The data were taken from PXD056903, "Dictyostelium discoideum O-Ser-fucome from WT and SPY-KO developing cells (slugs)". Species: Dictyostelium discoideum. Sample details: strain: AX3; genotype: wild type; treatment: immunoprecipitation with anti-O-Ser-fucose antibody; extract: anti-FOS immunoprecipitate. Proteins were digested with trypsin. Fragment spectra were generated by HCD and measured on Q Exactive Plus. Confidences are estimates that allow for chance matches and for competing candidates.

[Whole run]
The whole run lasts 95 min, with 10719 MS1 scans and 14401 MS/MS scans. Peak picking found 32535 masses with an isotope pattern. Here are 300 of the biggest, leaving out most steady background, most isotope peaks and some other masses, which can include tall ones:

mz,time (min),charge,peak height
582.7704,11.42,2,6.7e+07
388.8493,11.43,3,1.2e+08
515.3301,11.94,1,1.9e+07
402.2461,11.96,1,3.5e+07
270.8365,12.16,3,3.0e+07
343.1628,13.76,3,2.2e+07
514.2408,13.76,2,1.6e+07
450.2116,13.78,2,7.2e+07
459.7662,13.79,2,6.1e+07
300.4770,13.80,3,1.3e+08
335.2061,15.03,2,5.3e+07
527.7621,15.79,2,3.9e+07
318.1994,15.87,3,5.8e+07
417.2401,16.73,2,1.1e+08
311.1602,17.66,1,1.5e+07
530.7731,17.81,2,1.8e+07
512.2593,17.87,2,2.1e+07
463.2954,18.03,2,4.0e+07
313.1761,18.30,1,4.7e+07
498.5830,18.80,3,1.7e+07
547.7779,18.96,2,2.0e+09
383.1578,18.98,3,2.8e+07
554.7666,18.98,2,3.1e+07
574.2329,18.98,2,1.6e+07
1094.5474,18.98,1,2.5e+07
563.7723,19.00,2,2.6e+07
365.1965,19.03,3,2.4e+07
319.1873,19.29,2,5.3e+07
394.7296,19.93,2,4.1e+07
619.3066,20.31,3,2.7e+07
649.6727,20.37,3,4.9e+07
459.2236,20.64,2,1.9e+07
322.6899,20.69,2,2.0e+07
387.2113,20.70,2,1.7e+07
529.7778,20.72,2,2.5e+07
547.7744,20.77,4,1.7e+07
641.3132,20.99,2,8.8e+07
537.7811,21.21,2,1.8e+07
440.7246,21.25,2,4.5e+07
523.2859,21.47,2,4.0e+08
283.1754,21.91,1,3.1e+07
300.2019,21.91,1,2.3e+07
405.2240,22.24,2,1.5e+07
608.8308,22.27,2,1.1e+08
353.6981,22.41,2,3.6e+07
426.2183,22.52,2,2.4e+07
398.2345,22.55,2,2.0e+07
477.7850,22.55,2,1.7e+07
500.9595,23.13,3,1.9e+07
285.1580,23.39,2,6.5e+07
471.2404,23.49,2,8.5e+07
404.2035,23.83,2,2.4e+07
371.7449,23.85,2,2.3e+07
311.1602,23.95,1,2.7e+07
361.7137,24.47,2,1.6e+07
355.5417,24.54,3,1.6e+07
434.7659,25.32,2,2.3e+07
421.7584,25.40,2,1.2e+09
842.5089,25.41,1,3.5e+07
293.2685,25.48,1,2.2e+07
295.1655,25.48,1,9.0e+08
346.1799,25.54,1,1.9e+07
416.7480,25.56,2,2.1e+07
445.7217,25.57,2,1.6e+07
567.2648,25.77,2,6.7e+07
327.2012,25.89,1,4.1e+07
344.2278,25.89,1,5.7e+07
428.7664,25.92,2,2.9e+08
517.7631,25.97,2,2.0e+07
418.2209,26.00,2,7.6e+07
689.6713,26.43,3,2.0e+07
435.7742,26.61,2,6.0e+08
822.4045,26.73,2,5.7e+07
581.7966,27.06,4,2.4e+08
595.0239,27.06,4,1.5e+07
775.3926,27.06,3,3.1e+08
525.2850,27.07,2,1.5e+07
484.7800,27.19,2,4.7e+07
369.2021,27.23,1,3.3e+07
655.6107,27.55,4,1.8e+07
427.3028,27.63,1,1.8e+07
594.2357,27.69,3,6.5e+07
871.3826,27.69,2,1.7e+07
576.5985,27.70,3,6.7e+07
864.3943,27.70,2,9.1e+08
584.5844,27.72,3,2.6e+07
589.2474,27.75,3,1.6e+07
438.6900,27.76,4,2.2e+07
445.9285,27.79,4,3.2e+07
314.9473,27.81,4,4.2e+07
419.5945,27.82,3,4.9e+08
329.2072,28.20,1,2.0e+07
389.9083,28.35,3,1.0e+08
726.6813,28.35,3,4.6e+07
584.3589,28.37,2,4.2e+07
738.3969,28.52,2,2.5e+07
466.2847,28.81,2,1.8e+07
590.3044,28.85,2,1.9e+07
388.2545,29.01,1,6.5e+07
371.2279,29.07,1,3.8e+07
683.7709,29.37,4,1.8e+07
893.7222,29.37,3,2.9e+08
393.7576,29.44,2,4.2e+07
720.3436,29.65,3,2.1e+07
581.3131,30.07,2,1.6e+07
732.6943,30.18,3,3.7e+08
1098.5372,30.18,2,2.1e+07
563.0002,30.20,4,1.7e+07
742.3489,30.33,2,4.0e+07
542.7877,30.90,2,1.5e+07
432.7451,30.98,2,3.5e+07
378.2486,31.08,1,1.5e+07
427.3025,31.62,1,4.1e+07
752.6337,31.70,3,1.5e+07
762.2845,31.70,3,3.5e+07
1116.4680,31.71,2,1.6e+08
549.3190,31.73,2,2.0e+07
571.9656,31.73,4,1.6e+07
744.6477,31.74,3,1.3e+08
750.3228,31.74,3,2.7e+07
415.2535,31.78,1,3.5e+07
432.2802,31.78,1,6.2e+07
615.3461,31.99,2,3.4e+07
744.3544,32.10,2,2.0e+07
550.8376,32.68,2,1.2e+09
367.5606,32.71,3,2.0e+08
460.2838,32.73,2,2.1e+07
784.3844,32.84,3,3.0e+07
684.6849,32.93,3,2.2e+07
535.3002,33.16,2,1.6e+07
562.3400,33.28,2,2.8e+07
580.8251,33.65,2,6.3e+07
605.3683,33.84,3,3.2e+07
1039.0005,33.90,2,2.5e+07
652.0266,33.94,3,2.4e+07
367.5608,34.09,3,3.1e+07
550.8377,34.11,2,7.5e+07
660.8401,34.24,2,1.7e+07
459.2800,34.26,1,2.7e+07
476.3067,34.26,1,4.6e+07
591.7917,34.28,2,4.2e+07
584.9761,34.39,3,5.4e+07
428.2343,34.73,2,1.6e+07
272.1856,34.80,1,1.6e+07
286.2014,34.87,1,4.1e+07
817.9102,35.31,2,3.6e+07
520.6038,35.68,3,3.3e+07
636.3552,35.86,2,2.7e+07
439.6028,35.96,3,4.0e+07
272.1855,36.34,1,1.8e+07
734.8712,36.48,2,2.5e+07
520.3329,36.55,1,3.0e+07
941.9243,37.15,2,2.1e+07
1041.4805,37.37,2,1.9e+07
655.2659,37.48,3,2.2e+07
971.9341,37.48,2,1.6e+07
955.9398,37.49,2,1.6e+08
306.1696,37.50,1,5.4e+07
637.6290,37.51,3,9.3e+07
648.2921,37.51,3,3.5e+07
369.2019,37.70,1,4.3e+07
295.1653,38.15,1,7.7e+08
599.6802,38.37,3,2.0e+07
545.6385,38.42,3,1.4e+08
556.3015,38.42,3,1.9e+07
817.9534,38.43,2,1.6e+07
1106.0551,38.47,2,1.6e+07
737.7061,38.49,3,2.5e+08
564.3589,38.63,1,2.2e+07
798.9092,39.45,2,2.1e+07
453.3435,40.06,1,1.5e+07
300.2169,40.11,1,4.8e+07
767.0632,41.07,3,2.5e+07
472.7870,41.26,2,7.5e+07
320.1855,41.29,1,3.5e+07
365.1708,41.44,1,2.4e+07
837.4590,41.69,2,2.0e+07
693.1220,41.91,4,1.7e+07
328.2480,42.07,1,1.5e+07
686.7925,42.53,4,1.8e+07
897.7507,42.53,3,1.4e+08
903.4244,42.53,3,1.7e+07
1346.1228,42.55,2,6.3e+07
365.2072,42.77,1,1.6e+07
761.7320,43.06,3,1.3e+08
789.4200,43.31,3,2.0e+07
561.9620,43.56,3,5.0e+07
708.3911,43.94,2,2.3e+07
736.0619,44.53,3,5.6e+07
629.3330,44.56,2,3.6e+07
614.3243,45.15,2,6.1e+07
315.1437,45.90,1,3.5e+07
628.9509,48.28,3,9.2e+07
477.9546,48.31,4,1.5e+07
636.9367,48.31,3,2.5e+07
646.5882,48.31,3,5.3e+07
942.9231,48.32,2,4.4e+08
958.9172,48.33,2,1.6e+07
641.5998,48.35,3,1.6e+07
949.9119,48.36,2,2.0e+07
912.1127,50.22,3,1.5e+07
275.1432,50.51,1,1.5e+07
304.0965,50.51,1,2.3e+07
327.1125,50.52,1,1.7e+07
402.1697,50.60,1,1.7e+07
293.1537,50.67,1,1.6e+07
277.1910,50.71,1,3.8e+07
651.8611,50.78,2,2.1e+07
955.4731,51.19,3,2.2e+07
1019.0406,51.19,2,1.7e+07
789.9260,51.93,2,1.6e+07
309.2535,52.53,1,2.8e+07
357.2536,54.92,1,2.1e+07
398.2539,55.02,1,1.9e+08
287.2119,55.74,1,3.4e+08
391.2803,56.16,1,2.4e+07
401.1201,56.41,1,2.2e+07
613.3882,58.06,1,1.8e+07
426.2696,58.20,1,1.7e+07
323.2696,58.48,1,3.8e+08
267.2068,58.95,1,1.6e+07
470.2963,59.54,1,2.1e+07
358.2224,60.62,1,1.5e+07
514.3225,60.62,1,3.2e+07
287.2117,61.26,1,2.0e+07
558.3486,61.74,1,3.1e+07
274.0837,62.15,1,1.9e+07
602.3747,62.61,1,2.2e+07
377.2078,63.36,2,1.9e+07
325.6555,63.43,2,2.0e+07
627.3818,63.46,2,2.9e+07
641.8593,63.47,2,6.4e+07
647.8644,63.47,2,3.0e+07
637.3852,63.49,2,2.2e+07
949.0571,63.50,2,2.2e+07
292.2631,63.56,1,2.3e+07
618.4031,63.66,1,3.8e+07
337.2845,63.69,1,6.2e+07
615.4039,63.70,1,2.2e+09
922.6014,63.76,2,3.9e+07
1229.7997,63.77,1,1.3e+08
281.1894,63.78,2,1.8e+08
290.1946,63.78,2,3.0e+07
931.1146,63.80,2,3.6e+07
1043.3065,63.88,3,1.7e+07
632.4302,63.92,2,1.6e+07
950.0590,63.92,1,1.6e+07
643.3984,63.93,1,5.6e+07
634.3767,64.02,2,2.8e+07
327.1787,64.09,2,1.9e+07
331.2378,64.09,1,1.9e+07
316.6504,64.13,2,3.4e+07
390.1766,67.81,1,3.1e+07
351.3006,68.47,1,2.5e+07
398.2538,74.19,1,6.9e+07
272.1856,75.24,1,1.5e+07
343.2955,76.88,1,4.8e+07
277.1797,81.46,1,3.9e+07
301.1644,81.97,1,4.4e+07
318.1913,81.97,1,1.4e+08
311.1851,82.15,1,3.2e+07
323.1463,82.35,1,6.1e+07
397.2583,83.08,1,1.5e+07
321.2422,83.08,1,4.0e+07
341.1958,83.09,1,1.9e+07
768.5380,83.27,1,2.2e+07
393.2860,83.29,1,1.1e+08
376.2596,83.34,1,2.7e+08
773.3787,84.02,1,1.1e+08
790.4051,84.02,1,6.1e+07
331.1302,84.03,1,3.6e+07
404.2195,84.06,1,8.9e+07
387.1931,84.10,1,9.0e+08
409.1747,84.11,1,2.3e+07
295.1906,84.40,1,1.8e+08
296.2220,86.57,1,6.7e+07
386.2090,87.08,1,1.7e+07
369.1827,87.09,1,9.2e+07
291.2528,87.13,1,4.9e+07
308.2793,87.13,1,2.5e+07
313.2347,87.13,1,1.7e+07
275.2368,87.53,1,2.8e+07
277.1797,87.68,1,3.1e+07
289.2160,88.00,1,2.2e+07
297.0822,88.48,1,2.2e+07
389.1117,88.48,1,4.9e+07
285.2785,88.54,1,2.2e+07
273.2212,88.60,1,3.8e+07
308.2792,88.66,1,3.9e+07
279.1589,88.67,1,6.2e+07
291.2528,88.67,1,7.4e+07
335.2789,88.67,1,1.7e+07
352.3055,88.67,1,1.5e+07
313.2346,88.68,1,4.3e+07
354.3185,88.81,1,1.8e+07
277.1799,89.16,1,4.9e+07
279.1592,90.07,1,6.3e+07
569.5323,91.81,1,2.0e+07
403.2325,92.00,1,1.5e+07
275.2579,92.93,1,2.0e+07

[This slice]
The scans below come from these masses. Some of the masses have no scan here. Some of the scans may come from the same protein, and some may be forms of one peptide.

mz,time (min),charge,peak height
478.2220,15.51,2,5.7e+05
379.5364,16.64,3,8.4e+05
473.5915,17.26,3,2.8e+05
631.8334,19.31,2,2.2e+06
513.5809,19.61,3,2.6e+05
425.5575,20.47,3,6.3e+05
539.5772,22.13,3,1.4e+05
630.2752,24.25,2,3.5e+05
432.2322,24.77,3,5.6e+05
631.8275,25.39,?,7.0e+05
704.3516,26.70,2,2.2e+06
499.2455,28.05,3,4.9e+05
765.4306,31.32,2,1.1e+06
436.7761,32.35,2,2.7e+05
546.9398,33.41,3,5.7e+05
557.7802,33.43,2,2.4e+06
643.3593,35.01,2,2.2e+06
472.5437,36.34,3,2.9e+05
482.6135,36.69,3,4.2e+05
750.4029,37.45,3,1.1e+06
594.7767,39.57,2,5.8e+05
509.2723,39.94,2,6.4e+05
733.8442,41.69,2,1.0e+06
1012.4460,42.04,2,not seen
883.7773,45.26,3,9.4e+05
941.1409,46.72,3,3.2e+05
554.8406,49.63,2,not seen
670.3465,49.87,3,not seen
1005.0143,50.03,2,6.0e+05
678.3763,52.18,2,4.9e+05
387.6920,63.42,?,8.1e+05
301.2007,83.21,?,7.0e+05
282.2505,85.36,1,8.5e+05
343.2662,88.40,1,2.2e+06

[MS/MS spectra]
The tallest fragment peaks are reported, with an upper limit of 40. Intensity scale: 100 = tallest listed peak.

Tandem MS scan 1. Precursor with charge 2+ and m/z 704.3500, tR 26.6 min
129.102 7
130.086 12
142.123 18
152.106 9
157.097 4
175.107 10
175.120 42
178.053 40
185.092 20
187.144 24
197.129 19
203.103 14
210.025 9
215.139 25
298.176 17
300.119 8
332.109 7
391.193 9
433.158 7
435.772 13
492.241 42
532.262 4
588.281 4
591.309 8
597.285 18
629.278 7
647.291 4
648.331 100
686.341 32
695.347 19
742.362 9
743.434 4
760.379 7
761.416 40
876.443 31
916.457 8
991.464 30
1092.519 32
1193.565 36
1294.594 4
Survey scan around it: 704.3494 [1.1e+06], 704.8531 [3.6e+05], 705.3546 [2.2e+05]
Interpretation: LTTTDDIGVTTDR (confident)
Source protein: SD-repeat containing protein B domain-containing protein (DDB_G0269618, Q55DL3)
Annotation: 129.102 [int. GV-CO] | 157.097 [int. GV] | 175.107 [int. TT-CO] | 175.120 [y1+] | 185.092 [int. TT-H2O] | 187.144 [a2+] | 197.129 [b2-H2O+] | 203.103 [int. TT] | 215.139 [b2+] | 298.176 [b3-H2O+] | 332.109 [int. TDD] | 391.193 [y3+] | 433.158 [int. TTDD] | 492.241 [y4+] | 532.262 [b5+] | 588.281 [y11-H2O++] | 591.309 [y5+] | 597.285 [y11++] | 629.278 [b6-H2O+] | 647.291 [b6+] | 648.331 [y6+] | 695.347 [prec-H2O++] | 742.362 [b7-H2O+] | 760.379 [b7+] | 761.416 [y7+] | 876.443 [y8+] | 916.457 [b9+] | 991.464 [y9+] | 1092.519 [y10+] | 1193.565 [y11+]

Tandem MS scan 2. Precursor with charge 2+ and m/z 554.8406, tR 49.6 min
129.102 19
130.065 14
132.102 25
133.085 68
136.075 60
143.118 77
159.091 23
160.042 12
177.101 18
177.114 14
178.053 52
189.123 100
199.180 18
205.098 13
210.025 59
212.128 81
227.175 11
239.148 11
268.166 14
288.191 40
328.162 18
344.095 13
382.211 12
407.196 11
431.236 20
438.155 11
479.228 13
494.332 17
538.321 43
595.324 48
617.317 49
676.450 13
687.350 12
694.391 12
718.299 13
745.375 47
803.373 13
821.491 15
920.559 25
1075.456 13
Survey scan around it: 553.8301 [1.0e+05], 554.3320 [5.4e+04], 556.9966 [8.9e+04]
Interpretation: ILPGINGGVVGI (fairly confident)
Source protein: SD-repeat containing protein B domain-containing protein (DDB_G0269618, Q55DL3)
Annotation: 132.102 [y1+] | 189.123 [y2+] | 199.180 [a2+] | 227.175 [b2+] | 268.166 [int. LPG] | 288.191 [y3+] | 328.162 [int. NGGV] | 382.211 [int. PGIN] | 494.332 [b5+] | 821.491 [b9+] | 920.559 [b10+]

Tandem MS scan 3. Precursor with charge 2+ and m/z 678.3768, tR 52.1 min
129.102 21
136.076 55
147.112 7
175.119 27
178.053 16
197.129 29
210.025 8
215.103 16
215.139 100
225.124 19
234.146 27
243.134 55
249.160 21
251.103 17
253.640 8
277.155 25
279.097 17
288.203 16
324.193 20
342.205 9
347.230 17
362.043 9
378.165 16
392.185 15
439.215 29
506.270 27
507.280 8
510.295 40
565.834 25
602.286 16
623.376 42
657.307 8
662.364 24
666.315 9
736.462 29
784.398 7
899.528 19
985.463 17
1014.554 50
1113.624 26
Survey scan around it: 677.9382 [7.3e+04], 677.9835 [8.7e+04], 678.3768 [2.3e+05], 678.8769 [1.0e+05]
Interpretation: ELVDYIIYLSK (confident)
Source protein: Fucosyltransferase (fut10, Q54L56)
Annotation: 129.102 [y1-H2O+] | 136.076 [immonium Y] | 147.112 [y1+] | 215.103 [int. VD] | 215.139 [a2+] | 225.124 [b2-H2O+] | 234.146 [y2+] | 243.134 [b2+] | 249.160 [int. YI-CO] | 251.103 [int. DY-CO] | 277.155 [int. YI] | 279.097 [int. DY] | 324.193 [b3-H2O+] | 342.205 [b3+] | 347.230 [y3+] | 378.165 [int. VDY] | 392.185 [int. DYI] | 439.215 [b4-H2O+] | 510.295 [y4+] | 602.286 [b5-H2O+] | 623.376 [y5+] | 736.462 [y6+] | 899.528 [y7+] | 1014.554 [y8+] | 1113.624 [y9+]

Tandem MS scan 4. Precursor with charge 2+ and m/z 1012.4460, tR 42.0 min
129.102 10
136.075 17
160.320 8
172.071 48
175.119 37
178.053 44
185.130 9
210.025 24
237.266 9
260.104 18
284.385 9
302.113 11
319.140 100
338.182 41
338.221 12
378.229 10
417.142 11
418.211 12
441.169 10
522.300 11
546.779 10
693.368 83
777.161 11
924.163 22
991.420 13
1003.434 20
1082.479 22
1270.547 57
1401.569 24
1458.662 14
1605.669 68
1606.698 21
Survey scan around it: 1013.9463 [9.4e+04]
Interpretation: NGFVGFMSTNC(cam)DGGGAIYR with an M+1 precursor (confident)
Source protein: Fucosyltransferase (fut10, Q54L56)
Annotation: 136.075 [immonium Y] | 172.071 [b2+] | 175.119 [y1+] | 185.130 [int. AI] | 302.113 [b3-NH3+] | 319.140 [b3+] | 338.182 [y2+] | 418.211 [b4+] | 522.300 [y4+] | 693.368 [y7+] | 1003.434 [prec-NH3++] | 1082.479 [y10+] | 1270.547 [y12+] | 1401.569 [y13+] | 1605.669 [y15+]

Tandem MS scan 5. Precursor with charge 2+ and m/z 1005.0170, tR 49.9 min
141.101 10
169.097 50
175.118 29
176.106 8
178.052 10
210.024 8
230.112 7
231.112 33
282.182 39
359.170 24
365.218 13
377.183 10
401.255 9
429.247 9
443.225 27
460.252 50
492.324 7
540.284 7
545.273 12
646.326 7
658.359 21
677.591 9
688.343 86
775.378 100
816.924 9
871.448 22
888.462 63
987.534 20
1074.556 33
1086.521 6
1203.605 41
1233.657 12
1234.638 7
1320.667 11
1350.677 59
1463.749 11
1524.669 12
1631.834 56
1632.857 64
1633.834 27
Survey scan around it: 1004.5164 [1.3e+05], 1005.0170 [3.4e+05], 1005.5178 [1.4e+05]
Interpretation: FTQPALFESVLSPMPSTR with an M+1 precursor (confident)
Source protein: SD-repeat containing protein B domain-containing protein (DDB_G0269618, Q55DL3)
Annotation: 141.101 [int. PA-CO] | 169.097 [int. PA] | 175.118 [y1+] | 230.112 [int. TQ] | 231.112 [b2-H2O+] | 282.182 [int. PAL] | 359.170 [b3-H2O+] | 377.183 [b3+] | 429.247 [int. PALF] | 443.225 [y4-NH3+] | 460.252 [y4+] | 545.273 [b5+] | 658.359 [b6+] | 688.343 [y6+] | 775.378 [y7+] | 871.448 [y8-NH3+] | 888.462 [y8+] | 987.534 [y9+] | 1074.556 [y10+] | 1203.605 [y11+] | 1233.657 [b11+] | 1320.667 [b12+] | 1350.677 [y12+] | 1463.749 [y13+] | 1631.834 [y15+]

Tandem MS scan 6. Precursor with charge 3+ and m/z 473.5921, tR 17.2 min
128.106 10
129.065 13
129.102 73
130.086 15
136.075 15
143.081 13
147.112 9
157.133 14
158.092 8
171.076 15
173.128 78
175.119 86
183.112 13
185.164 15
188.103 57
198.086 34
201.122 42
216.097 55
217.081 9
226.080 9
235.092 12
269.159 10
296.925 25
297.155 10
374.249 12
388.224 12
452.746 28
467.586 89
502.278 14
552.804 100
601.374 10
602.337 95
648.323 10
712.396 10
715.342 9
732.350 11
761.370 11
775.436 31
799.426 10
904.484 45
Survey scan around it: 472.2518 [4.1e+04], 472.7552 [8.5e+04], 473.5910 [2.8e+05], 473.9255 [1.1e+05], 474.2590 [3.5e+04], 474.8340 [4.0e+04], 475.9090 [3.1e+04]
Interpretation: NTVTVESSQVAKR (confident)
Source protein: Large ribosomal subunit protein eL27 (rpl27, Q55BE6)
Annotation: 158.092 [y1-NH3+] | 173.128 [int. TV-CO] | 175.119 [y1+] | 183.112 [int. TV-H2O] | 188.103 [a2+] | 198.086 [b2-H2O+] | 201.122 [int. TV] | 216.097 [b2+] | 217.081 [int. ES] | 297.155 [b3-H2O+] | 374.249 [y3+] | 388.224 [y7++] | 452.746 [y8++] | 467.586 [prec-H2O+++] | 502.278 [y9++] | 552.804 [y10++] | 601.374 [y5+] | 602.337 [y11++] | 775.436 [y7+] | 904.484 [y8+]

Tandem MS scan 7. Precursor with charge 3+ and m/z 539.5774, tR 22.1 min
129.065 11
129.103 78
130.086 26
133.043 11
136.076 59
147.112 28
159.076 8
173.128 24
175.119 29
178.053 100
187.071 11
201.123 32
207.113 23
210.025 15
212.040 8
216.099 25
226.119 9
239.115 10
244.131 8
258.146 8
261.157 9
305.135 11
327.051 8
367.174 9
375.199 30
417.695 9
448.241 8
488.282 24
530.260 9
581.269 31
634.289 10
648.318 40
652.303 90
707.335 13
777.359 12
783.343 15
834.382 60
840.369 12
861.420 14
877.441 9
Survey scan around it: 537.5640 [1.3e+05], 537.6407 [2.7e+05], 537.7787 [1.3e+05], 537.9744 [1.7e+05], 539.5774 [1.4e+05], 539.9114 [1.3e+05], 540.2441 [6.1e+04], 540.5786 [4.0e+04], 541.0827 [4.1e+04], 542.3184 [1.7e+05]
Interpretation: HTQVDAMGEC(cam)LNNK (confident)
Source protein: Fucosyltransferase (fut10, Q54L56)
Annotation: 129.103 [y1-H2O+] | 130.086 [y1-NH3+] | 133.043 [immonium C(cam)] | 147.112 [y1+] | 159.076 [int. DA-CO] | 187.071 [int. DA] | 239.115 [b2+] | 244.131 [y2-NH3+] | 261.157 [y2+] | 367.174 [b3+] | 375.199 [y3+] | 417.695 [y7++] | 488.282 [y4+] | 581.269 [b5+] | 634.289 [b6-H2O+] | 648.318 [y5+] | 652.303 [b6+] | 777.359 [y6+] | 783.343 [b7+] | 834.382 [y7+] | 840.369 [b8+]

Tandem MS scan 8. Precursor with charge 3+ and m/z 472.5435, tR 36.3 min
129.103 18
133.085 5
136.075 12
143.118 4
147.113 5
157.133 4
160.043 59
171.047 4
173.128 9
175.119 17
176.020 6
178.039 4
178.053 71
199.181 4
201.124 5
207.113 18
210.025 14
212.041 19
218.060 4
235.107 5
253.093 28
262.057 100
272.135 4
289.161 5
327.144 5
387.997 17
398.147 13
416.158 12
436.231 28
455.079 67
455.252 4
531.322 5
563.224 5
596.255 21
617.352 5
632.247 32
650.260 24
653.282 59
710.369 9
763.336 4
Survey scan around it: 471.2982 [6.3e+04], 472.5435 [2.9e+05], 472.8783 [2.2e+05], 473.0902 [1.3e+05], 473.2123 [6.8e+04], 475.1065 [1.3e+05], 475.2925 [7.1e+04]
Interpretation: HDYFSLGC(cam)FNR (confident)
Source protein: SD-repeat containing protein B domain-containing protein (DDB_G0269618, Q55DL3)
Annotation: 136.075 [immonium Y] | 175.119 [y1+] | 253.093 [b2+] | 272.135 [y2-NH3+] | 289.161 [y2+] | 327.144 [y5++] | 398.147 [b3-H2O+] | 416.158 [b3+] | 436.231 [y3+] | 563.224 [b4+] | 596.255 [y4+] | 632.247 [b5-H2O+] | 650.260 [b5+] | 653.282 [y5+] | 763.336 [b6+]

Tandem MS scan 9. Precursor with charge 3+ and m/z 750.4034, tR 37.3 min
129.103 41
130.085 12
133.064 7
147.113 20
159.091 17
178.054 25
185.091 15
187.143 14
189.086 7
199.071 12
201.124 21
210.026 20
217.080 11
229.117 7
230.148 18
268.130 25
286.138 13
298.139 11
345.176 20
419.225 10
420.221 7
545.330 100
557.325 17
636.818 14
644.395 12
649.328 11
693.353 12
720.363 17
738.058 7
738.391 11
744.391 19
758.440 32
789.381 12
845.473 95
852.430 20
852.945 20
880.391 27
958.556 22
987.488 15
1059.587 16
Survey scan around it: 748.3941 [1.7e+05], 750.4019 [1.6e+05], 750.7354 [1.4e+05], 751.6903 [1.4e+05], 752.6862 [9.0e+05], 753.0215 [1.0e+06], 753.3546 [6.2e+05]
Interpretation: TKDIVDTVDTTTISNVPSTIK with an M+1 precursor (confident)
Source protein: Fucosyltransferase (fut10, Q54L56)
Annotation: 129.103 [y1-H2O+] | 130.085 [y1-NH3+] | 147.113 [y1+] | 185.091 [int. PS] | 189.086 [int. ST] | 199.071 [int. DT-H2O] | 201.124 [int. TV] | 217.080 [int. DT] | 229.117 [int. DI] | 230.148 [b2+] | 268.130 [int. PST-H2O] | 286.138 [int. PST] | 345.176 [b3+] | 545.330 [y5+] | 557.325 [b5+] | 636.818 [b12-H2O++] | 644.395 [y6+] | 693.353 [b13-H2O++] | 738.391 [y14++] | 744.391 [prec-NH3+++] | 758.440 [y7+] | 845.473 [y8+] | 852.430 [b16++] | 958.556 [y9+] | 987.488 [b9+] | 1059.587 [y10+]

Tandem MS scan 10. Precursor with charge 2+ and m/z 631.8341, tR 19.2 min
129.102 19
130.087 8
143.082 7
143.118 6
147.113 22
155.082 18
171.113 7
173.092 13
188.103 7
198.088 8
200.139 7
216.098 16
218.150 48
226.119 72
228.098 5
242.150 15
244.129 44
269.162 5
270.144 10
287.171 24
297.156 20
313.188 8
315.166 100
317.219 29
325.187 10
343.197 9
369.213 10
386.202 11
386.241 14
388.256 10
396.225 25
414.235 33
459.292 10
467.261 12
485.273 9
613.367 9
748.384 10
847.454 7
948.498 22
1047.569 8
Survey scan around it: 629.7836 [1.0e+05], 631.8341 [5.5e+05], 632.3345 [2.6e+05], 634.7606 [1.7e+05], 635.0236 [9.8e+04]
Against scan 6, the neutral mass is about 156.10 Da lighter. The peaks in common include scan 6's b2+. Shifted by that mass: scan 6's y3+ to 218.150 (y2+ here), y8+ to 748.384 (y7+ here).
Interpretation: NTVTVESSQVAK (confident)
Source protein: Large ribosomal subunit protein eL27 (rpl27, Q55BE6)
Annotation: 129.102 [y1-H2O+] | 130.087 [y1-NH3+] | 143.118 [int. VA-CO] | 147.113 [y1+] | 171.113 [int. VA] | 188.103 [a2+] | 198.088 [b2-H2O+] | 200.139 [y2-H2O+] | 216.098 [b2+] | 218.150 [y2+] | 287.171 [a3+] | 297.156 [b3-H2O+] | 315.166 [b3+] | 317.219 [y3+] | 386.202 [int. SQVA] | 748.384 [y7+] | 847.454 [y8+] | 948.498 [y9+] | 1047.569 [y10+]

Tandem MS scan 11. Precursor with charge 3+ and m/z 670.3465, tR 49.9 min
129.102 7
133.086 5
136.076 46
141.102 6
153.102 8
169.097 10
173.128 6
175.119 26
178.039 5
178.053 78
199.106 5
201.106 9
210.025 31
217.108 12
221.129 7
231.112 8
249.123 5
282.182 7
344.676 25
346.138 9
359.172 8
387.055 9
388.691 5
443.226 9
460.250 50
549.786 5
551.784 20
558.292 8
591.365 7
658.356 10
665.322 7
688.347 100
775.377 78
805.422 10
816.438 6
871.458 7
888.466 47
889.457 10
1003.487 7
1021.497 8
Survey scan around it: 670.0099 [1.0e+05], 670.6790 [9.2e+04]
Interpretation: FTQPALFESVLSPMPSTR with an M+1 precursor (confident)
Source protein: SD-repeat containing protein B domain-containing protein (DDB_G0269618, Q55DL3)
Annotation: 141.102 [int. PA-CO] | 169.097 [int. PA] | 175.119 [y1+] | 221.129 [a2+] | 231.112 [b2-H2O+] | 249.123 [b2+] | 282.182 [int. PAL] | 344.676 [y6++] | 359.172 [b3-H2O+] | 443.226 [y4-NH3+] | 460.250 [y4+] | 558.292 [int. PALFE] | 658.356 [b6+] | 688.347 [y6+] | 775.377 [y7+] | 805.422 [b7+] | 816.438 [y15++] | 871.458 [y16-H2O++] | 888.466 [y8+] | 1003.487 [b9-H2O+] | 1021.497 [b9+]

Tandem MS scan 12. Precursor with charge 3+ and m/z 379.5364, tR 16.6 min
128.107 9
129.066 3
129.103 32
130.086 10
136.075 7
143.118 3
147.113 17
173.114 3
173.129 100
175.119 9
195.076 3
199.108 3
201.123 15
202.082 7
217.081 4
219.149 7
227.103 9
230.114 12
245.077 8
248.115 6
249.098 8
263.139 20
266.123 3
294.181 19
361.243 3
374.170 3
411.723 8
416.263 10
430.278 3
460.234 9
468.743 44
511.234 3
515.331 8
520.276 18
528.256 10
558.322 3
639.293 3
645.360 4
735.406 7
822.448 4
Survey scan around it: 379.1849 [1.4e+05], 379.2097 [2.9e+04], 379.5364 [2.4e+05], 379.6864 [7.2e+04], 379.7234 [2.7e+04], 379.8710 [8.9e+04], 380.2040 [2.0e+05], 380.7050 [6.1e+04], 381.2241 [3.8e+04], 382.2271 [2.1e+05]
Interpretation: SINSSKPEFK (confident)
Source protein: Uncharacterized protein DDB_G0284459 (DDB_G0284459, Q54PM6)
Annotation: 129.103 [y1-H2O+] | 130.086 [y1-NH3+] | 147.113 [y1+] | 173.129 [a2+] | 199.108 [int. PE-CO] | 201.123 [b2+] | 202.082 [int. NS] | 227.103 [int. PE] | 294.181 [y2+] | 374.170 [int. PEF] | 411.723 [y7++] | 460.234 [y8-NH3++] | 468.743 [y8++] | 520.276 [y4+] | 735.406 [y6+]

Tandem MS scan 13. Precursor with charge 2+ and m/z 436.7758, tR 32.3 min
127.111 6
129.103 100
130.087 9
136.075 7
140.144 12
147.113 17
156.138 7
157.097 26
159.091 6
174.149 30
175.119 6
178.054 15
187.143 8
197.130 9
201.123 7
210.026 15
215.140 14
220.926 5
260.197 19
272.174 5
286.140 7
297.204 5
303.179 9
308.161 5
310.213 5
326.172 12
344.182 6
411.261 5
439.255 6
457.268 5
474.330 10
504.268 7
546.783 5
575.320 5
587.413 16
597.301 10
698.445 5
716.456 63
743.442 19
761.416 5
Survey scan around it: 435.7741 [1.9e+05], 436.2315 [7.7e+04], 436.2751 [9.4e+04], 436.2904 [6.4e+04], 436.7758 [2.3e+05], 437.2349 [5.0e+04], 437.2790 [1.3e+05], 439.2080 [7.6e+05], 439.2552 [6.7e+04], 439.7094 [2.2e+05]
Interpretation: GVEITIIK (fairly confident)
Source protein: FK506-binding protein 1 (fkbp1, Q554J3)
Annotation: 129.103 [a2+] | 130.087 [y1-NH3+] | 147.113 [y1+] | 157.097 [b2+] | 187.143 [int. IT-CO] | 197.130 [int. IT-H2O] | 215.140 [int. IT] | 260.197 [y2+] | 286.140 [b3+] | 326.172 [int. EIT-H2O] | 344.182 [int. EIT] | 457.268 [int. EITI] | 474.330 [y4+] | 587.413 [y5+] | 698.445 [y6-H2O+] | 716.456 [y6+]

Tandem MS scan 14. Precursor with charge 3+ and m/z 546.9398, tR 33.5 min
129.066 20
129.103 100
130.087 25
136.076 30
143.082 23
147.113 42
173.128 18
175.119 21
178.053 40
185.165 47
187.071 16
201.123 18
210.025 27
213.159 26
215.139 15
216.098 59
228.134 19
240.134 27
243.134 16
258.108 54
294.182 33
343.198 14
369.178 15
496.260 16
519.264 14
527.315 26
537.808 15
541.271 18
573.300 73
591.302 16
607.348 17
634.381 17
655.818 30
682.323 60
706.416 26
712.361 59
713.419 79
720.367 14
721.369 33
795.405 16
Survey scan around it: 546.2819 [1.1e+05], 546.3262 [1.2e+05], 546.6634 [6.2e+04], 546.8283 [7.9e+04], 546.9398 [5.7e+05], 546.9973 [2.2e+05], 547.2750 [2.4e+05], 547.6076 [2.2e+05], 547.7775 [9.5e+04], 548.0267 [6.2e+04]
Interpretation: TNLEEKEIGEAMFK (confident)
Source protein: Fucosyltransferase (fut10, Q54L56)
Annotation: 129.103 [y1-H2O+] | 130.087 [y1-NH3+] | 147.113 [y1+] | 216.098 [b2+] | 258.108 [int. GEA] | 294.182 [y2+] | 496.260 [y4+] | 591.302 [y10++] | 655.818 [y11++] | 682.323 [y6+] | 712.361 [y12++] | 795.405 [y7+]

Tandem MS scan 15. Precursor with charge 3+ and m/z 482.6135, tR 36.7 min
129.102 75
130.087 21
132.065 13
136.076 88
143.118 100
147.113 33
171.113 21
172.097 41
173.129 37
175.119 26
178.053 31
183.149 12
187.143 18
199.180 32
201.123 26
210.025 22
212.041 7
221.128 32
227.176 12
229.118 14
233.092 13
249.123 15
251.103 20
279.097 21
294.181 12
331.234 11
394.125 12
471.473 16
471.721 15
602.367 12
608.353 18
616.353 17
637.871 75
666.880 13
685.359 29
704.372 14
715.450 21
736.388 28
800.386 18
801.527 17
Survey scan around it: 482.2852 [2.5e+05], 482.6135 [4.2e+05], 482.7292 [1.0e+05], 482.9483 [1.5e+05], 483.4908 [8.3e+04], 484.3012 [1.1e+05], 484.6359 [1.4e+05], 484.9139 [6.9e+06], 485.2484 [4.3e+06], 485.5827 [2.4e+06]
Interpretation: ITIFKEDPELLK (tentative)
Source protein: HECT-type E3 ubiquitin transferase (DDB_G0287221, Q54KP2), if the peptide is right
Annotation: 129.102 [y1-H2O+] | 130.087 [y1-NH3+] | 147.113 [y1+] | 187.143 [y3++] | 616.353 [y10++] | 666.880 [y11++]

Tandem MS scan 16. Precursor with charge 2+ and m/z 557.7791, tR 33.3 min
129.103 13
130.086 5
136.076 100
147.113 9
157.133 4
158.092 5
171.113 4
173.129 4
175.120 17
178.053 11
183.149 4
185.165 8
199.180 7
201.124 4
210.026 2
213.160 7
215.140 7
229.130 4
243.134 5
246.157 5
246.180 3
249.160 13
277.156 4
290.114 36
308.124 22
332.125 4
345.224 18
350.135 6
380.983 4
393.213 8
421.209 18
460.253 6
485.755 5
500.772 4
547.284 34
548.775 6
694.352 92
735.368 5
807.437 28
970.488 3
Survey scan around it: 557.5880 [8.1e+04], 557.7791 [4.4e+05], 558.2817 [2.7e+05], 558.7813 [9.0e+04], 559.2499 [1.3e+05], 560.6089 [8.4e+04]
Interpretation: GSYIFSDVAR (confident)
Source protein: SD-repeat containing protein B domain-containing protein (DDB_G0269618, Q55DL3)
Annotation: 136.076 [immonium Y] | 158.092 [y1-NH3+] | 171.113 [int. VA] | 175.120 [y1+] | 229.130 [y2-NH3+] | 246.157 [y2+] | 249.160 [int. YI-CO] | 277.156 [int. YI] | 290.114 [b3-H2O+] | 308.124 [b3+] | 332.125 [int. FSD-H2O] | 345.224 [y3+] | 350.135 [int. FSD] | 393.213 [a4+] | 421.209 [b4+] | 460.253 [y4+] | 485.755 [y8++] | 547.284 [y5+] | 548.775 [prec-H2O++] | 694.352 [y6+] | 807.437 [y7+]

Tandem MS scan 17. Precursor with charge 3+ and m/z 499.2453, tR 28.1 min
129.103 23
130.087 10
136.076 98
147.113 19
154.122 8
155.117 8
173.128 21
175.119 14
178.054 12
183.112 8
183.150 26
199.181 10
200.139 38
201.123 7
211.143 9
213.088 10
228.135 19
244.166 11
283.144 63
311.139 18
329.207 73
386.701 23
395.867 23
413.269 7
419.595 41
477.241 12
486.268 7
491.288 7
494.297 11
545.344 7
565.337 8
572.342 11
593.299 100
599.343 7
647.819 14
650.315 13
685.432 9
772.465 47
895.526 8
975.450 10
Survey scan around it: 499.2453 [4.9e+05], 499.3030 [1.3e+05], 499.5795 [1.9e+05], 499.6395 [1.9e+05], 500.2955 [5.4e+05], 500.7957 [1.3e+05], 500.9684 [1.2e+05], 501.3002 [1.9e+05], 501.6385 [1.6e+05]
Interpretation: YFPISTHPDYQK (fairly confident)
Source protein: Fucosyltransferase (fut10, Q54L56)
Annotation: 129.103 [y1-H2O+] | 130.087 [y1-NH3+] | 136.076 [immonium Y] | 147.113 [y1+] | 283.144 [a2+] | 311.139 [b2+] | 395.867 [y10+++] | 593.299 [y10++] | 650.315 [y5+] | 975.450 [y8+]

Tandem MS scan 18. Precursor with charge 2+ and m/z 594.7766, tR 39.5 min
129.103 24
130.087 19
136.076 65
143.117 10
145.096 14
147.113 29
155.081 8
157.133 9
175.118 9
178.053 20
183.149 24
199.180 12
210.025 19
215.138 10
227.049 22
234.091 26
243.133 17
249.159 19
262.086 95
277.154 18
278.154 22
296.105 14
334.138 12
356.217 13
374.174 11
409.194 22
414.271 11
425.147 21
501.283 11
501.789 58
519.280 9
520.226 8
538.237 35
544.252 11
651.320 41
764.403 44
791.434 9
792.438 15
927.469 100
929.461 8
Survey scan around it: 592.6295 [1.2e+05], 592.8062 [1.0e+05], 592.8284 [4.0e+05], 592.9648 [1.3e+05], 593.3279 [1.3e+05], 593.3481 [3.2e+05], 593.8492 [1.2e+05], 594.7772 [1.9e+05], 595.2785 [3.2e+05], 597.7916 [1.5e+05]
Interpretation: TC(cam)YIIEMMK (confident)
Source protein: Fucosyltransferase (fut10, Q54L56)
Annotation: 129.103 [y1-H2O+] | 130.087 [y1-NH3+] | 136.076 [immonium Y] | 147.113 [y1+] | 215.138 [int. IE-CO] | 234.091 [a2+] | 243.133 [int. IE] | 249.159 [int. YI-CO] | 262.086 [b2+] | 277.154 [int. YI] | 278.154 [y2+] | 356.217 [int. IIE] | 374.174 [int. IEM] | 409.194 [y3+] | 425.147 [b3+] | 519.280 [int. YIIE] | 520.226 [b4-H2O+] | 538.237 [b4+] | 544.252 [y8++] | 651.320 [b5+] | 764.403 [y6+] | 927.469 [y7+]

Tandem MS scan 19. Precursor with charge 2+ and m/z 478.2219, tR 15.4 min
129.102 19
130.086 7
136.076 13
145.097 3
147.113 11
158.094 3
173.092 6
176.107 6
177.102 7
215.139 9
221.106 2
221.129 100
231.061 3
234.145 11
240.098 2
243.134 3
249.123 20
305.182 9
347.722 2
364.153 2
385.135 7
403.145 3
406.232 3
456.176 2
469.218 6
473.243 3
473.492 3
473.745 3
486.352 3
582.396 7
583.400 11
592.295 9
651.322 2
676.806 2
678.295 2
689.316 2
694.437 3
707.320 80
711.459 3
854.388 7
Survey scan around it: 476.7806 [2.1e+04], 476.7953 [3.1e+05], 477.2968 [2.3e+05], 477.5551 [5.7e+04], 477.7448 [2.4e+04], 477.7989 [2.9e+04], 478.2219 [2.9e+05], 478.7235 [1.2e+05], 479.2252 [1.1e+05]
Interpretation: TFDDATASK (confident)
Source protein: Large ribosomal subunit protein eL27 (rpl27, Q55BE6)
Annotation: 129.102 [y1-H2O+] | 130.086 [y1-NH3+] | 145.097 [int. AT-CO] | 147.113 [y1+] | 173.092 [int. AT] | 221.129 [a2+] | 231.061 [int. DD] | 234.145 [y2+] | 249.123 [b2+] | 305.182 [y3+] | 364.153 [b3+] | 403.145 [int. DDAT] | 406.232 [y4+] | 469.218 [prec-H2O++] | 592.295 [y6+] | 689.316 [y7-H2O+] | 707.320 [y7+] | 854.388 [y8+]

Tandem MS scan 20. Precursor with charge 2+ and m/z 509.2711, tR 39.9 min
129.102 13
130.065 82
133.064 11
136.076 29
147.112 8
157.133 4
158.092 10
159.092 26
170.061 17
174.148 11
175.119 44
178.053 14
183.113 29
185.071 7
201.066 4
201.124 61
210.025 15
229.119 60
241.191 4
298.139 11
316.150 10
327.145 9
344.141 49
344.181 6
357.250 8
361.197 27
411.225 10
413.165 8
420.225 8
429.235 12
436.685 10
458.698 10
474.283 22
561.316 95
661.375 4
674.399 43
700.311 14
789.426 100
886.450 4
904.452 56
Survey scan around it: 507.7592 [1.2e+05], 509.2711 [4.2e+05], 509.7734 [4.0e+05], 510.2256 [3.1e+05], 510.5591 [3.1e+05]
Interpretation: LDDLSIWR (confident)
Source protein: Fucosyltransferase (fut10, Q54L56)
Annotation: 158.092 [y1-NH3+] | 159.092 [immonium W] | 175.119 [y1+] | 201.124 [a2+] | 229.119 [b2+] | 316.150 [a3+] | 344.141 [b3+] | 361.197 [y2+] | 429.235 [int. DLSI] | 474.283 [y3+] | 561.316 [y4+] | 674.399 [y5+] | 789.426 [y6+] | 886.450 [y7-H2O+] | 904.452 [y7+]

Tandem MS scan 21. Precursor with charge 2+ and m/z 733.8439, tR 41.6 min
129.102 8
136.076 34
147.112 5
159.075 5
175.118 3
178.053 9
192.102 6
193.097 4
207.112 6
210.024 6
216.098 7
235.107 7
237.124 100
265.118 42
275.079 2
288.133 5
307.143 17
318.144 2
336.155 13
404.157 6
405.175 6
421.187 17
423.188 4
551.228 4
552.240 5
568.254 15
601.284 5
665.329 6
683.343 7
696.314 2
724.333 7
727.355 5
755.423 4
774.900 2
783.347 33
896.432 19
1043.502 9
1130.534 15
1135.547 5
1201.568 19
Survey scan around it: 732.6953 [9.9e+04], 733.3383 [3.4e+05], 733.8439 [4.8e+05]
Interpretation: TYASFLSQFNC(cam)K with an M+1 precursor (confident)
Source protein: SD-repeat containing protein B domain-containing protein (DDB_G0269618, Q55DL3)
Annotation: 129.102 [y1-H2O+] | 136.076 [immonium Y] | 147.112 [y1+] | 159.075 [int. AS] | 207.112 [int. YA-CO] | 216.098 [int. SQ] | 235.107 [int. YA] | 237.124 [a2+] | 265.118 [b2+] | 275.079 [int. NC(cam)] | 307.143 [y2+] | 318.144 [b3-H2O+] | 336.155 [b3+] | 404.157 [y3-NH3+] | 405.175 [b4-H2O+] | 421.187 [y3+] | 423.188 [b4+] | 551.228 [y4-NH3+] | 552.240 [b5-H2O+] | 568.254 [y4+] | 601.284 [y10++] | 665.329 [b6-H2O+] | 683.343 [b6+] | 696.314 [y5+] | 724.333 [prec-H2O++] | 783.347 [y6+] | 896.432 [y7+] | 1043.502 [y8+] | 1130.534 [y9+] | 1201.568 [y10+]

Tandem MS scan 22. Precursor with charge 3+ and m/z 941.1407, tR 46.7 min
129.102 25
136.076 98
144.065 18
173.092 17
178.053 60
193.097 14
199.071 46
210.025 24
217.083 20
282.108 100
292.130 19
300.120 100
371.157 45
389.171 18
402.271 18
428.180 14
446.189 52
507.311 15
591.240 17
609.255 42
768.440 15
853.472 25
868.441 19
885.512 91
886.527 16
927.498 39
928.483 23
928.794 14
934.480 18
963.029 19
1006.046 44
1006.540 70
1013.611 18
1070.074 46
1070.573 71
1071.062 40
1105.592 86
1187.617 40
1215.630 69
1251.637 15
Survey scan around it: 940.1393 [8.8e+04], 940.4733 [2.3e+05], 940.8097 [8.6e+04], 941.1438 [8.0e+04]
Interpretation: DTTAGYAQSAFSTYNQVKPLSWGVVK with an M+3 precursor (fairly confident)
Source protein: SD-repeat containing protein B domain-containing protein (DDB_G0269618, Q55DL3)
Annotation: 129.102 [y1-H2O+] | 136.076 [immonium Y] | 173.092 [int. TA] | 199.071 [b2-H2O+] | 217.083 [b2+] | 292.130 [int. AGY] | 300.120 [b3-H2O+] | 371.157 [b4-H2O+] | 389.171 [b4+] | 402.271 [y4+] | 428.180 [b5-H2O+] | 446.189 [b5+] | 507.311 [y9++] | 591.240 [b6-H2O+] | 609.255 [b6+] | 853.472 [y15++] | 885.512 [y8+] | 934.480 [prec-NH3+++] | 1006.046 [y18++] | 1006.540 [y18++ 13C] | 1013.611 [y9+] | 1070.074 [y19++] | 1070.573 [y19++ 13C] | 1105.592 [y20++] | 1215.630 [y22++]

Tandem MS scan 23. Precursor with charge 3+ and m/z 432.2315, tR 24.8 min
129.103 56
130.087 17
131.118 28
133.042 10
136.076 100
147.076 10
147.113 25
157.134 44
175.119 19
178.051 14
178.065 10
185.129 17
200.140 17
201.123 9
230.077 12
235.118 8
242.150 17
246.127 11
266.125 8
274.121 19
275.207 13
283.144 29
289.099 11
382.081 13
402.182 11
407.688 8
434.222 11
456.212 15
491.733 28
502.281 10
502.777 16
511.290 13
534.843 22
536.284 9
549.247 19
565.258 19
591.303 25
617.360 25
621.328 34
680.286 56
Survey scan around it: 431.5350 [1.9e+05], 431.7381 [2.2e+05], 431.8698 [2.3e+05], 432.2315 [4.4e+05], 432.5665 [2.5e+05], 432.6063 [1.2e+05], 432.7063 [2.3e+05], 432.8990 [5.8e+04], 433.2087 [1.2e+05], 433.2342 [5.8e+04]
Interpretation: LC(cam)QYIDNLKK (confident)
Source protein: Fucosyltransferase (fut10, Q54L56)
Annotation: 129.103 [y1-H2O+] | 130.087 [y1-NH3+] | 133.042 [immonium C(cam)] | 136.076 [immonium Y] | 147.113 [y1+] | 246.127 [a2+] | 274.121 [b2+] | 275.207 [y2+] | 402.182 [b3+] | 502.281 [y8-H2O++] | 502.777 [y8-NH3++] | 511.290 [y8++] | 591.303 [y9++] | 617.360 [y5+]

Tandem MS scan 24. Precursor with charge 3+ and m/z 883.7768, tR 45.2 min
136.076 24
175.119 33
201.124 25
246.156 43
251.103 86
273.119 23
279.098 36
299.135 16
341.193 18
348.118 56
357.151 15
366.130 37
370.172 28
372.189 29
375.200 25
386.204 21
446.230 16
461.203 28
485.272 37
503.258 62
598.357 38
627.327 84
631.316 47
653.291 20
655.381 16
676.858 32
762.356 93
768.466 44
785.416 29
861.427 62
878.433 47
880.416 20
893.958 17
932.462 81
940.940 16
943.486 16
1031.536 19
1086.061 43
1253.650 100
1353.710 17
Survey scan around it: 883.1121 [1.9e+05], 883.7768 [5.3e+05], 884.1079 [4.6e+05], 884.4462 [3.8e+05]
Interpretation: DYSINNQFTTIVPSNAVTETIGHK (fairly confident)
Source protein: Fucosyltransferase (fut10, Q54L56)
Annotation: 136.076 [immonium Y] | 251.103 [a2+] | 273.119 [int. SNA] | 279.098 [b2+] | 299.135 [int. PSN] | 341.193 [y3+] | 348.118 [b3-H2O+] | 357.151 [int. NNQ] | 366.130 [b3+] | 370.172 [int. PSNA] | 372.189 [int. SNAV] | 386.204 [int. NAVT] | 461.203 [b4-H2O+] | 627.327 [y12++] | 676.858 [y13++] | 785.416 [y7+] | 1086.061 [y20++] | 1253.650 [y12+]

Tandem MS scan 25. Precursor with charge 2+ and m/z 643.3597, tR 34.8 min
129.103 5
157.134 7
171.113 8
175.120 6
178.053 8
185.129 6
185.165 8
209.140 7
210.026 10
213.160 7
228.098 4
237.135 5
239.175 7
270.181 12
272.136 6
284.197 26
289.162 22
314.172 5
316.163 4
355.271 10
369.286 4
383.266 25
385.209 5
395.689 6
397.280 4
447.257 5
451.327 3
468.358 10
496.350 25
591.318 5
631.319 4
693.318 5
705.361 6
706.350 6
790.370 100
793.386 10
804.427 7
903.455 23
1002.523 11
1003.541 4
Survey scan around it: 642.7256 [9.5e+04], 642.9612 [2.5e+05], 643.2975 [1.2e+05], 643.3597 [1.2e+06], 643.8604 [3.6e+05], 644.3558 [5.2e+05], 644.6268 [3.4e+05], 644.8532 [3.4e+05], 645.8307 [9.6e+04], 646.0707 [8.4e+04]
Interpretation: LGIVLPSTTDNR (confident)
Source protein: SD-repeat containing protein B domain-containing protein (DDB_G0269618, Q55DL3)
Annotation: 171.113 [b2+] | 175.120 [y1+] | 185.165 [int. IV-CO] | 213.160 [int. IV] | 270.181 [int. GIV] | 272.136 [y2-NH3+] | 284.197 [b3+] | 289.162 [y2+] | 355.271 [a4+] | 383.266 [b4+] | 395.689 [y7++] | 468.358 [a5+] | 496.350 [b5+] | 693.318 [y6+] | 790.370 [y7+] | 903.455 [y8+] | 1002.523 [y9+]
Further peaks fit a co-eluting peptide: ALEAVVNPIM(ox)SK [z=2] - 185.129 [b2+] | 314.172 [b3+] | 385.209 [b4+] | 591.318 [y5+] | 705.361 [y6+] | 804.427 [y7+]

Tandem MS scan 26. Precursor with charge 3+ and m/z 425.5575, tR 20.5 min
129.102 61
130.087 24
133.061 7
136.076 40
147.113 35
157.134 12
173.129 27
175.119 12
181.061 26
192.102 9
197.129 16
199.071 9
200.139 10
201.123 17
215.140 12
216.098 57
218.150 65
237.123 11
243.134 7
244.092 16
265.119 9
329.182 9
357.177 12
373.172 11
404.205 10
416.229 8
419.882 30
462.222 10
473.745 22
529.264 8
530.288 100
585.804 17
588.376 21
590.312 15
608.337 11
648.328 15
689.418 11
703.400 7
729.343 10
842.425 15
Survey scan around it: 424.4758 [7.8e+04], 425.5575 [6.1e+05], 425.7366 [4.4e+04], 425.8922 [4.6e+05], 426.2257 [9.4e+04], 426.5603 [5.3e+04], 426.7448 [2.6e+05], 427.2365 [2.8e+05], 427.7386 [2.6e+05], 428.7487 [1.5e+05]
Interpretation: SQIDQIKEDAK (confident)
Source protein: Uncharacterized protein DDB_G0284459 (DDB_G0284459, Q54PM6)
Annotation: 129.102 [y1-H2O+] | 130.087 [y1-NH3+] | 147.113 [y1+] | 199.071 [b2-NH3+] | 200.139 [y2-H2O+] | 201.123 [y2-NH3+] | 216.098 [b2+] | 218.150 [y2+] | 244.092 [int. DQ] | 329.182 [b3+] | 357.177 [int. QID] | 373.172 [int. KED] | 416.229 [y7++] | 419.882 [prec-NH3+++] | 462.222 [y4+] | 473.745 [y8++] | 529.264 [b9++] | 530.288 [y9++] | 585.804 [y10-NH3++] | 590.312 [y5+] | 703.400 [y6+]

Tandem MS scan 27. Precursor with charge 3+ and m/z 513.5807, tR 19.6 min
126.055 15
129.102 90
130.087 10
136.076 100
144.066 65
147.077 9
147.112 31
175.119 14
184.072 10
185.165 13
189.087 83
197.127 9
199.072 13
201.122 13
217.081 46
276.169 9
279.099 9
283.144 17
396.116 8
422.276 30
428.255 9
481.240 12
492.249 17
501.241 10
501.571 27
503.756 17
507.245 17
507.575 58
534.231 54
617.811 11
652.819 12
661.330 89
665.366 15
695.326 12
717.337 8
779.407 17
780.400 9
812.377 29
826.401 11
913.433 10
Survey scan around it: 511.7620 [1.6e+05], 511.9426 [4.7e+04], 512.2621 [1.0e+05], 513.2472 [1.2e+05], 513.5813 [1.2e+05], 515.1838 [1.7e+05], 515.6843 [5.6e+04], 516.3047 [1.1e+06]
Interpretation: DTSNNNLNGADFKK with an M+1 precursor (fairly confident)
Source protein: Uncharacterized protein DDB_G0284459 (DDB_G0284459, Q54PM6)
Annotation: 129.102 [y1-H2O+] | 130.087 [y1-NH3+] | 147.112 [y1+] | 189.087 [a2+] | 199.072 [b2-H2O+] | 217.081 [b2+] | 276.169 [int. FK] | 422.276 [y3+] | 507.245 [prec-H2O+++] | 507.575 [prec-NH3+++] | 617.811 [y11++] | 652.819 [y12-NH3++] | 661.330 [y12++] | 665.366 [y6+] | 779.407 [y7+]

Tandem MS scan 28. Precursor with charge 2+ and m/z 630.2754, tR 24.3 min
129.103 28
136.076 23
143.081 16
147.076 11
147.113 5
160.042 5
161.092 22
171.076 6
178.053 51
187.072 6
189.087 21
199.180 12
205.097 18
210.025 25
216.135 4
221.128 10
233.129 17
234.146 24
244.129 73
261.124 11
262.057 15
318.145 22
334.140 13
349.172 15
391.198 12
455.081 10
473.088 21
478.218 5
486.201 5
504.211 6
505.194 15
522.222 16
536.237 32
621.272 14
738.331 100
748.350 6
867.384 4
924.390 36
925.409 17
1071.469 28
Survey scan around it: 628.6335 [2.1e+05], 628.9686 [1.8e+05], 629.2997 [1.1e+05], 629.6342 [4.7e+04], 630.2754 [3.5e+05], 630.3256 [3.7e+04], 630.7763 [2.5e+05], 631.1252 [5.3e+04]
Interpretation: STFGEPYEDSK (confident)
Source protein: Fucosyltransferase (fut10, Q54L56)
Annotation: 129.103 [y1-H2O+] | 136.076 [immonium Y] | 147.113 [y1+] | 161.092 [a2+] | 171.076 [b2-H2O+] | 187.072 [int. GE] | 189.087 [b2+] | 205.097 [int. FG] | 216.135 [y2-H2O+] | 233.129 [int. PY-CO] | 234.146 [y2+] | 261.124 [int. PY] | 318.145 [b3-H2O+] | 334.140 [int. FGE] | 349.172 [y3+] | 478.218 [y4+] | 504.211 [b5-H2O+] | 505.194 [int. PYED] | 522.222 [b5+] | 536.237 [y9++] | 621.272 [prec-H2O++] | 738.331 [y6+] | 867.384 [y7+] | 924.390 [y8+] | 1071.469 [y9+]

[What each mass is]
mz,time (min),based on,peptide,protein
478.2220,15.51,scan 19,TFDDATASK,rpl27
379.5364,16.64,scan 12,SINSSKPEFK,DDB_G0284459
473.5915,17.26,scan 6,NTVTVESSQVAKR,rpl27
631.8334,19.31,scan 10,NTVTVESSQVAK,rpl27
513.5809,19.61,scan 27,DTSNNNLNGADFKK with an M+1 precursor,DDB_G0284459
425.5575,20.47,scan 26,SQIDQIKEDAK,DDB_G0284459
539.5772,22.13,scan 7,HTQVDAMGEC(cam)LNNK,fut10
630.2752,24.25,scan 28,STFGEPYEDSK,fut10
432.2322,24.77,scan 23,LC(cam)QYIDNLKK,fut10
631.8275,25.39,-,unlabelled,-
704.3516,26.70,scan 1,LTTTDDIGVTTDR,SD-repeat containing protein B domain-containing protein (Q55DL3)
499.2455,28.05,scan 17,YFPISTHPDYQK,fut10
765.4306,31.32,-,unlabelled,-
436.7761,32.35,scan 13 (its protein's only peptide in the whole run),GVEITIIK,fkbp1 (rests on one peptide)
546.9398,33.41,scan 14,TNLEEKEIGEAMFK,fut10
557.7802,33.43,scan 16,GSYIFSDVAR,SD-repeat containing protein B domain-containing protein (Q55DL3)
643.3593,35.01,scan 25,LGIVLPSTTDNR,SD-repeat containing protein B domain-containing protein (Q55DL3)
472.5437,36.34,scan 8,HDYFSLGC(cam)FNR,SD-repeat containing protein B domain-containing protein (Q55DL3)
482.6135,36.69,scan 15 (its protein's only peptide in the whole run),ITIFKEDPELLK (uncertain),"HECT-type E3 ubiquitin transferase (Q54KP2), if the peptide is right (rests on one peptide)"
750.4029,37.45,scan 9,TKDIVDTVDTTTISNVPSTIK with an M+1 precursor,fut10
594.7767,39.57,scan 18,TC(cam)YIIEMMK,fut10
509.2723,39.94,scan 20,LDDLSIWR,fut10
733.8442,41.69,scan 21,TYASFLSQFNC(cam)K with an M+1 precursor,SD-repeat containing protein B domain-containing protein (Q55DL3)
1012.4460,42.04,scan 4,NGFVGFMSTNC(cam)DGGGAIYR with an M+1 precursor,fut10
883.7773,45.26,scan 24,DYSINNQFTTIVPSNAVTETIGHK,fut10
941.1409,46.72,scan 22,DTTAGYAQSAFSTYNQVKPLSWGVVK with an M+3 precursor,SD-repeat containing protein B domain-containing protein (Q55DL3)
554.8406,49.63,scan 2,ILPGINGGVVGI,SD-repeat containing protein B domain-containing protein (Q55DL3)
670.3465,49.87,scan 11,FTQPALFESVLSPMPSTR with an M+1 precursor,SD-repeat containing protein B domain-containing protein (Q55DL3)
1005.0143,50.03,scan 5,FTQPALFESVLSPMPSTR with an M+1 precursor,SD-repeat containing protein B domain-containing protein (Q55DL3)
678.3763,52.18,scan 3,ELVDYIIYLSK,fut10
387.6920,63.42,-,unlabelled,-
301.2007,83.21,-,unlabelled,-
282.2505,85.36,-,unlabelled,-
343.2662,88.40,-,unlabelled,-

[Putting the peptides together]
- Scans 1, 2, 5, 8, 11, 16, 21, 22 and 25: 8 peptides of SD-repeat containing protein B domain-containing protein (DDB_G0269618, Q55DL3). These scans cover residues 31-48, 98-109, 146-171, 193-203, 302-323 and 373-397 of its 397 residues.
- Scans 3, 4, 7, 9, 14, 17, 18, 20, 23, 24 and 28: 11 peptides of Fucosyltransferase (fut10, Q54L56). These scans cover residues 118-129, 173-214, 300-310, 346-355, 365-375, 535-555, 591-612 and 634-657 of its 665 residues.
- Scans 6, 10 and 19: 3 peptides of Large ribosomal subunit protein eL27 (rpl27, Q55BE6). These scans cover residues 29-37 and 103-115 of its 144 residues.
- Scans 12, 26 and 27: 3 peptides of Uncharacterized protein DDB_G0284459 (DDB_G0284459, Q54PM6). These scans cover residues 365-378, 592-601 and 961-971 of its 1224 residues.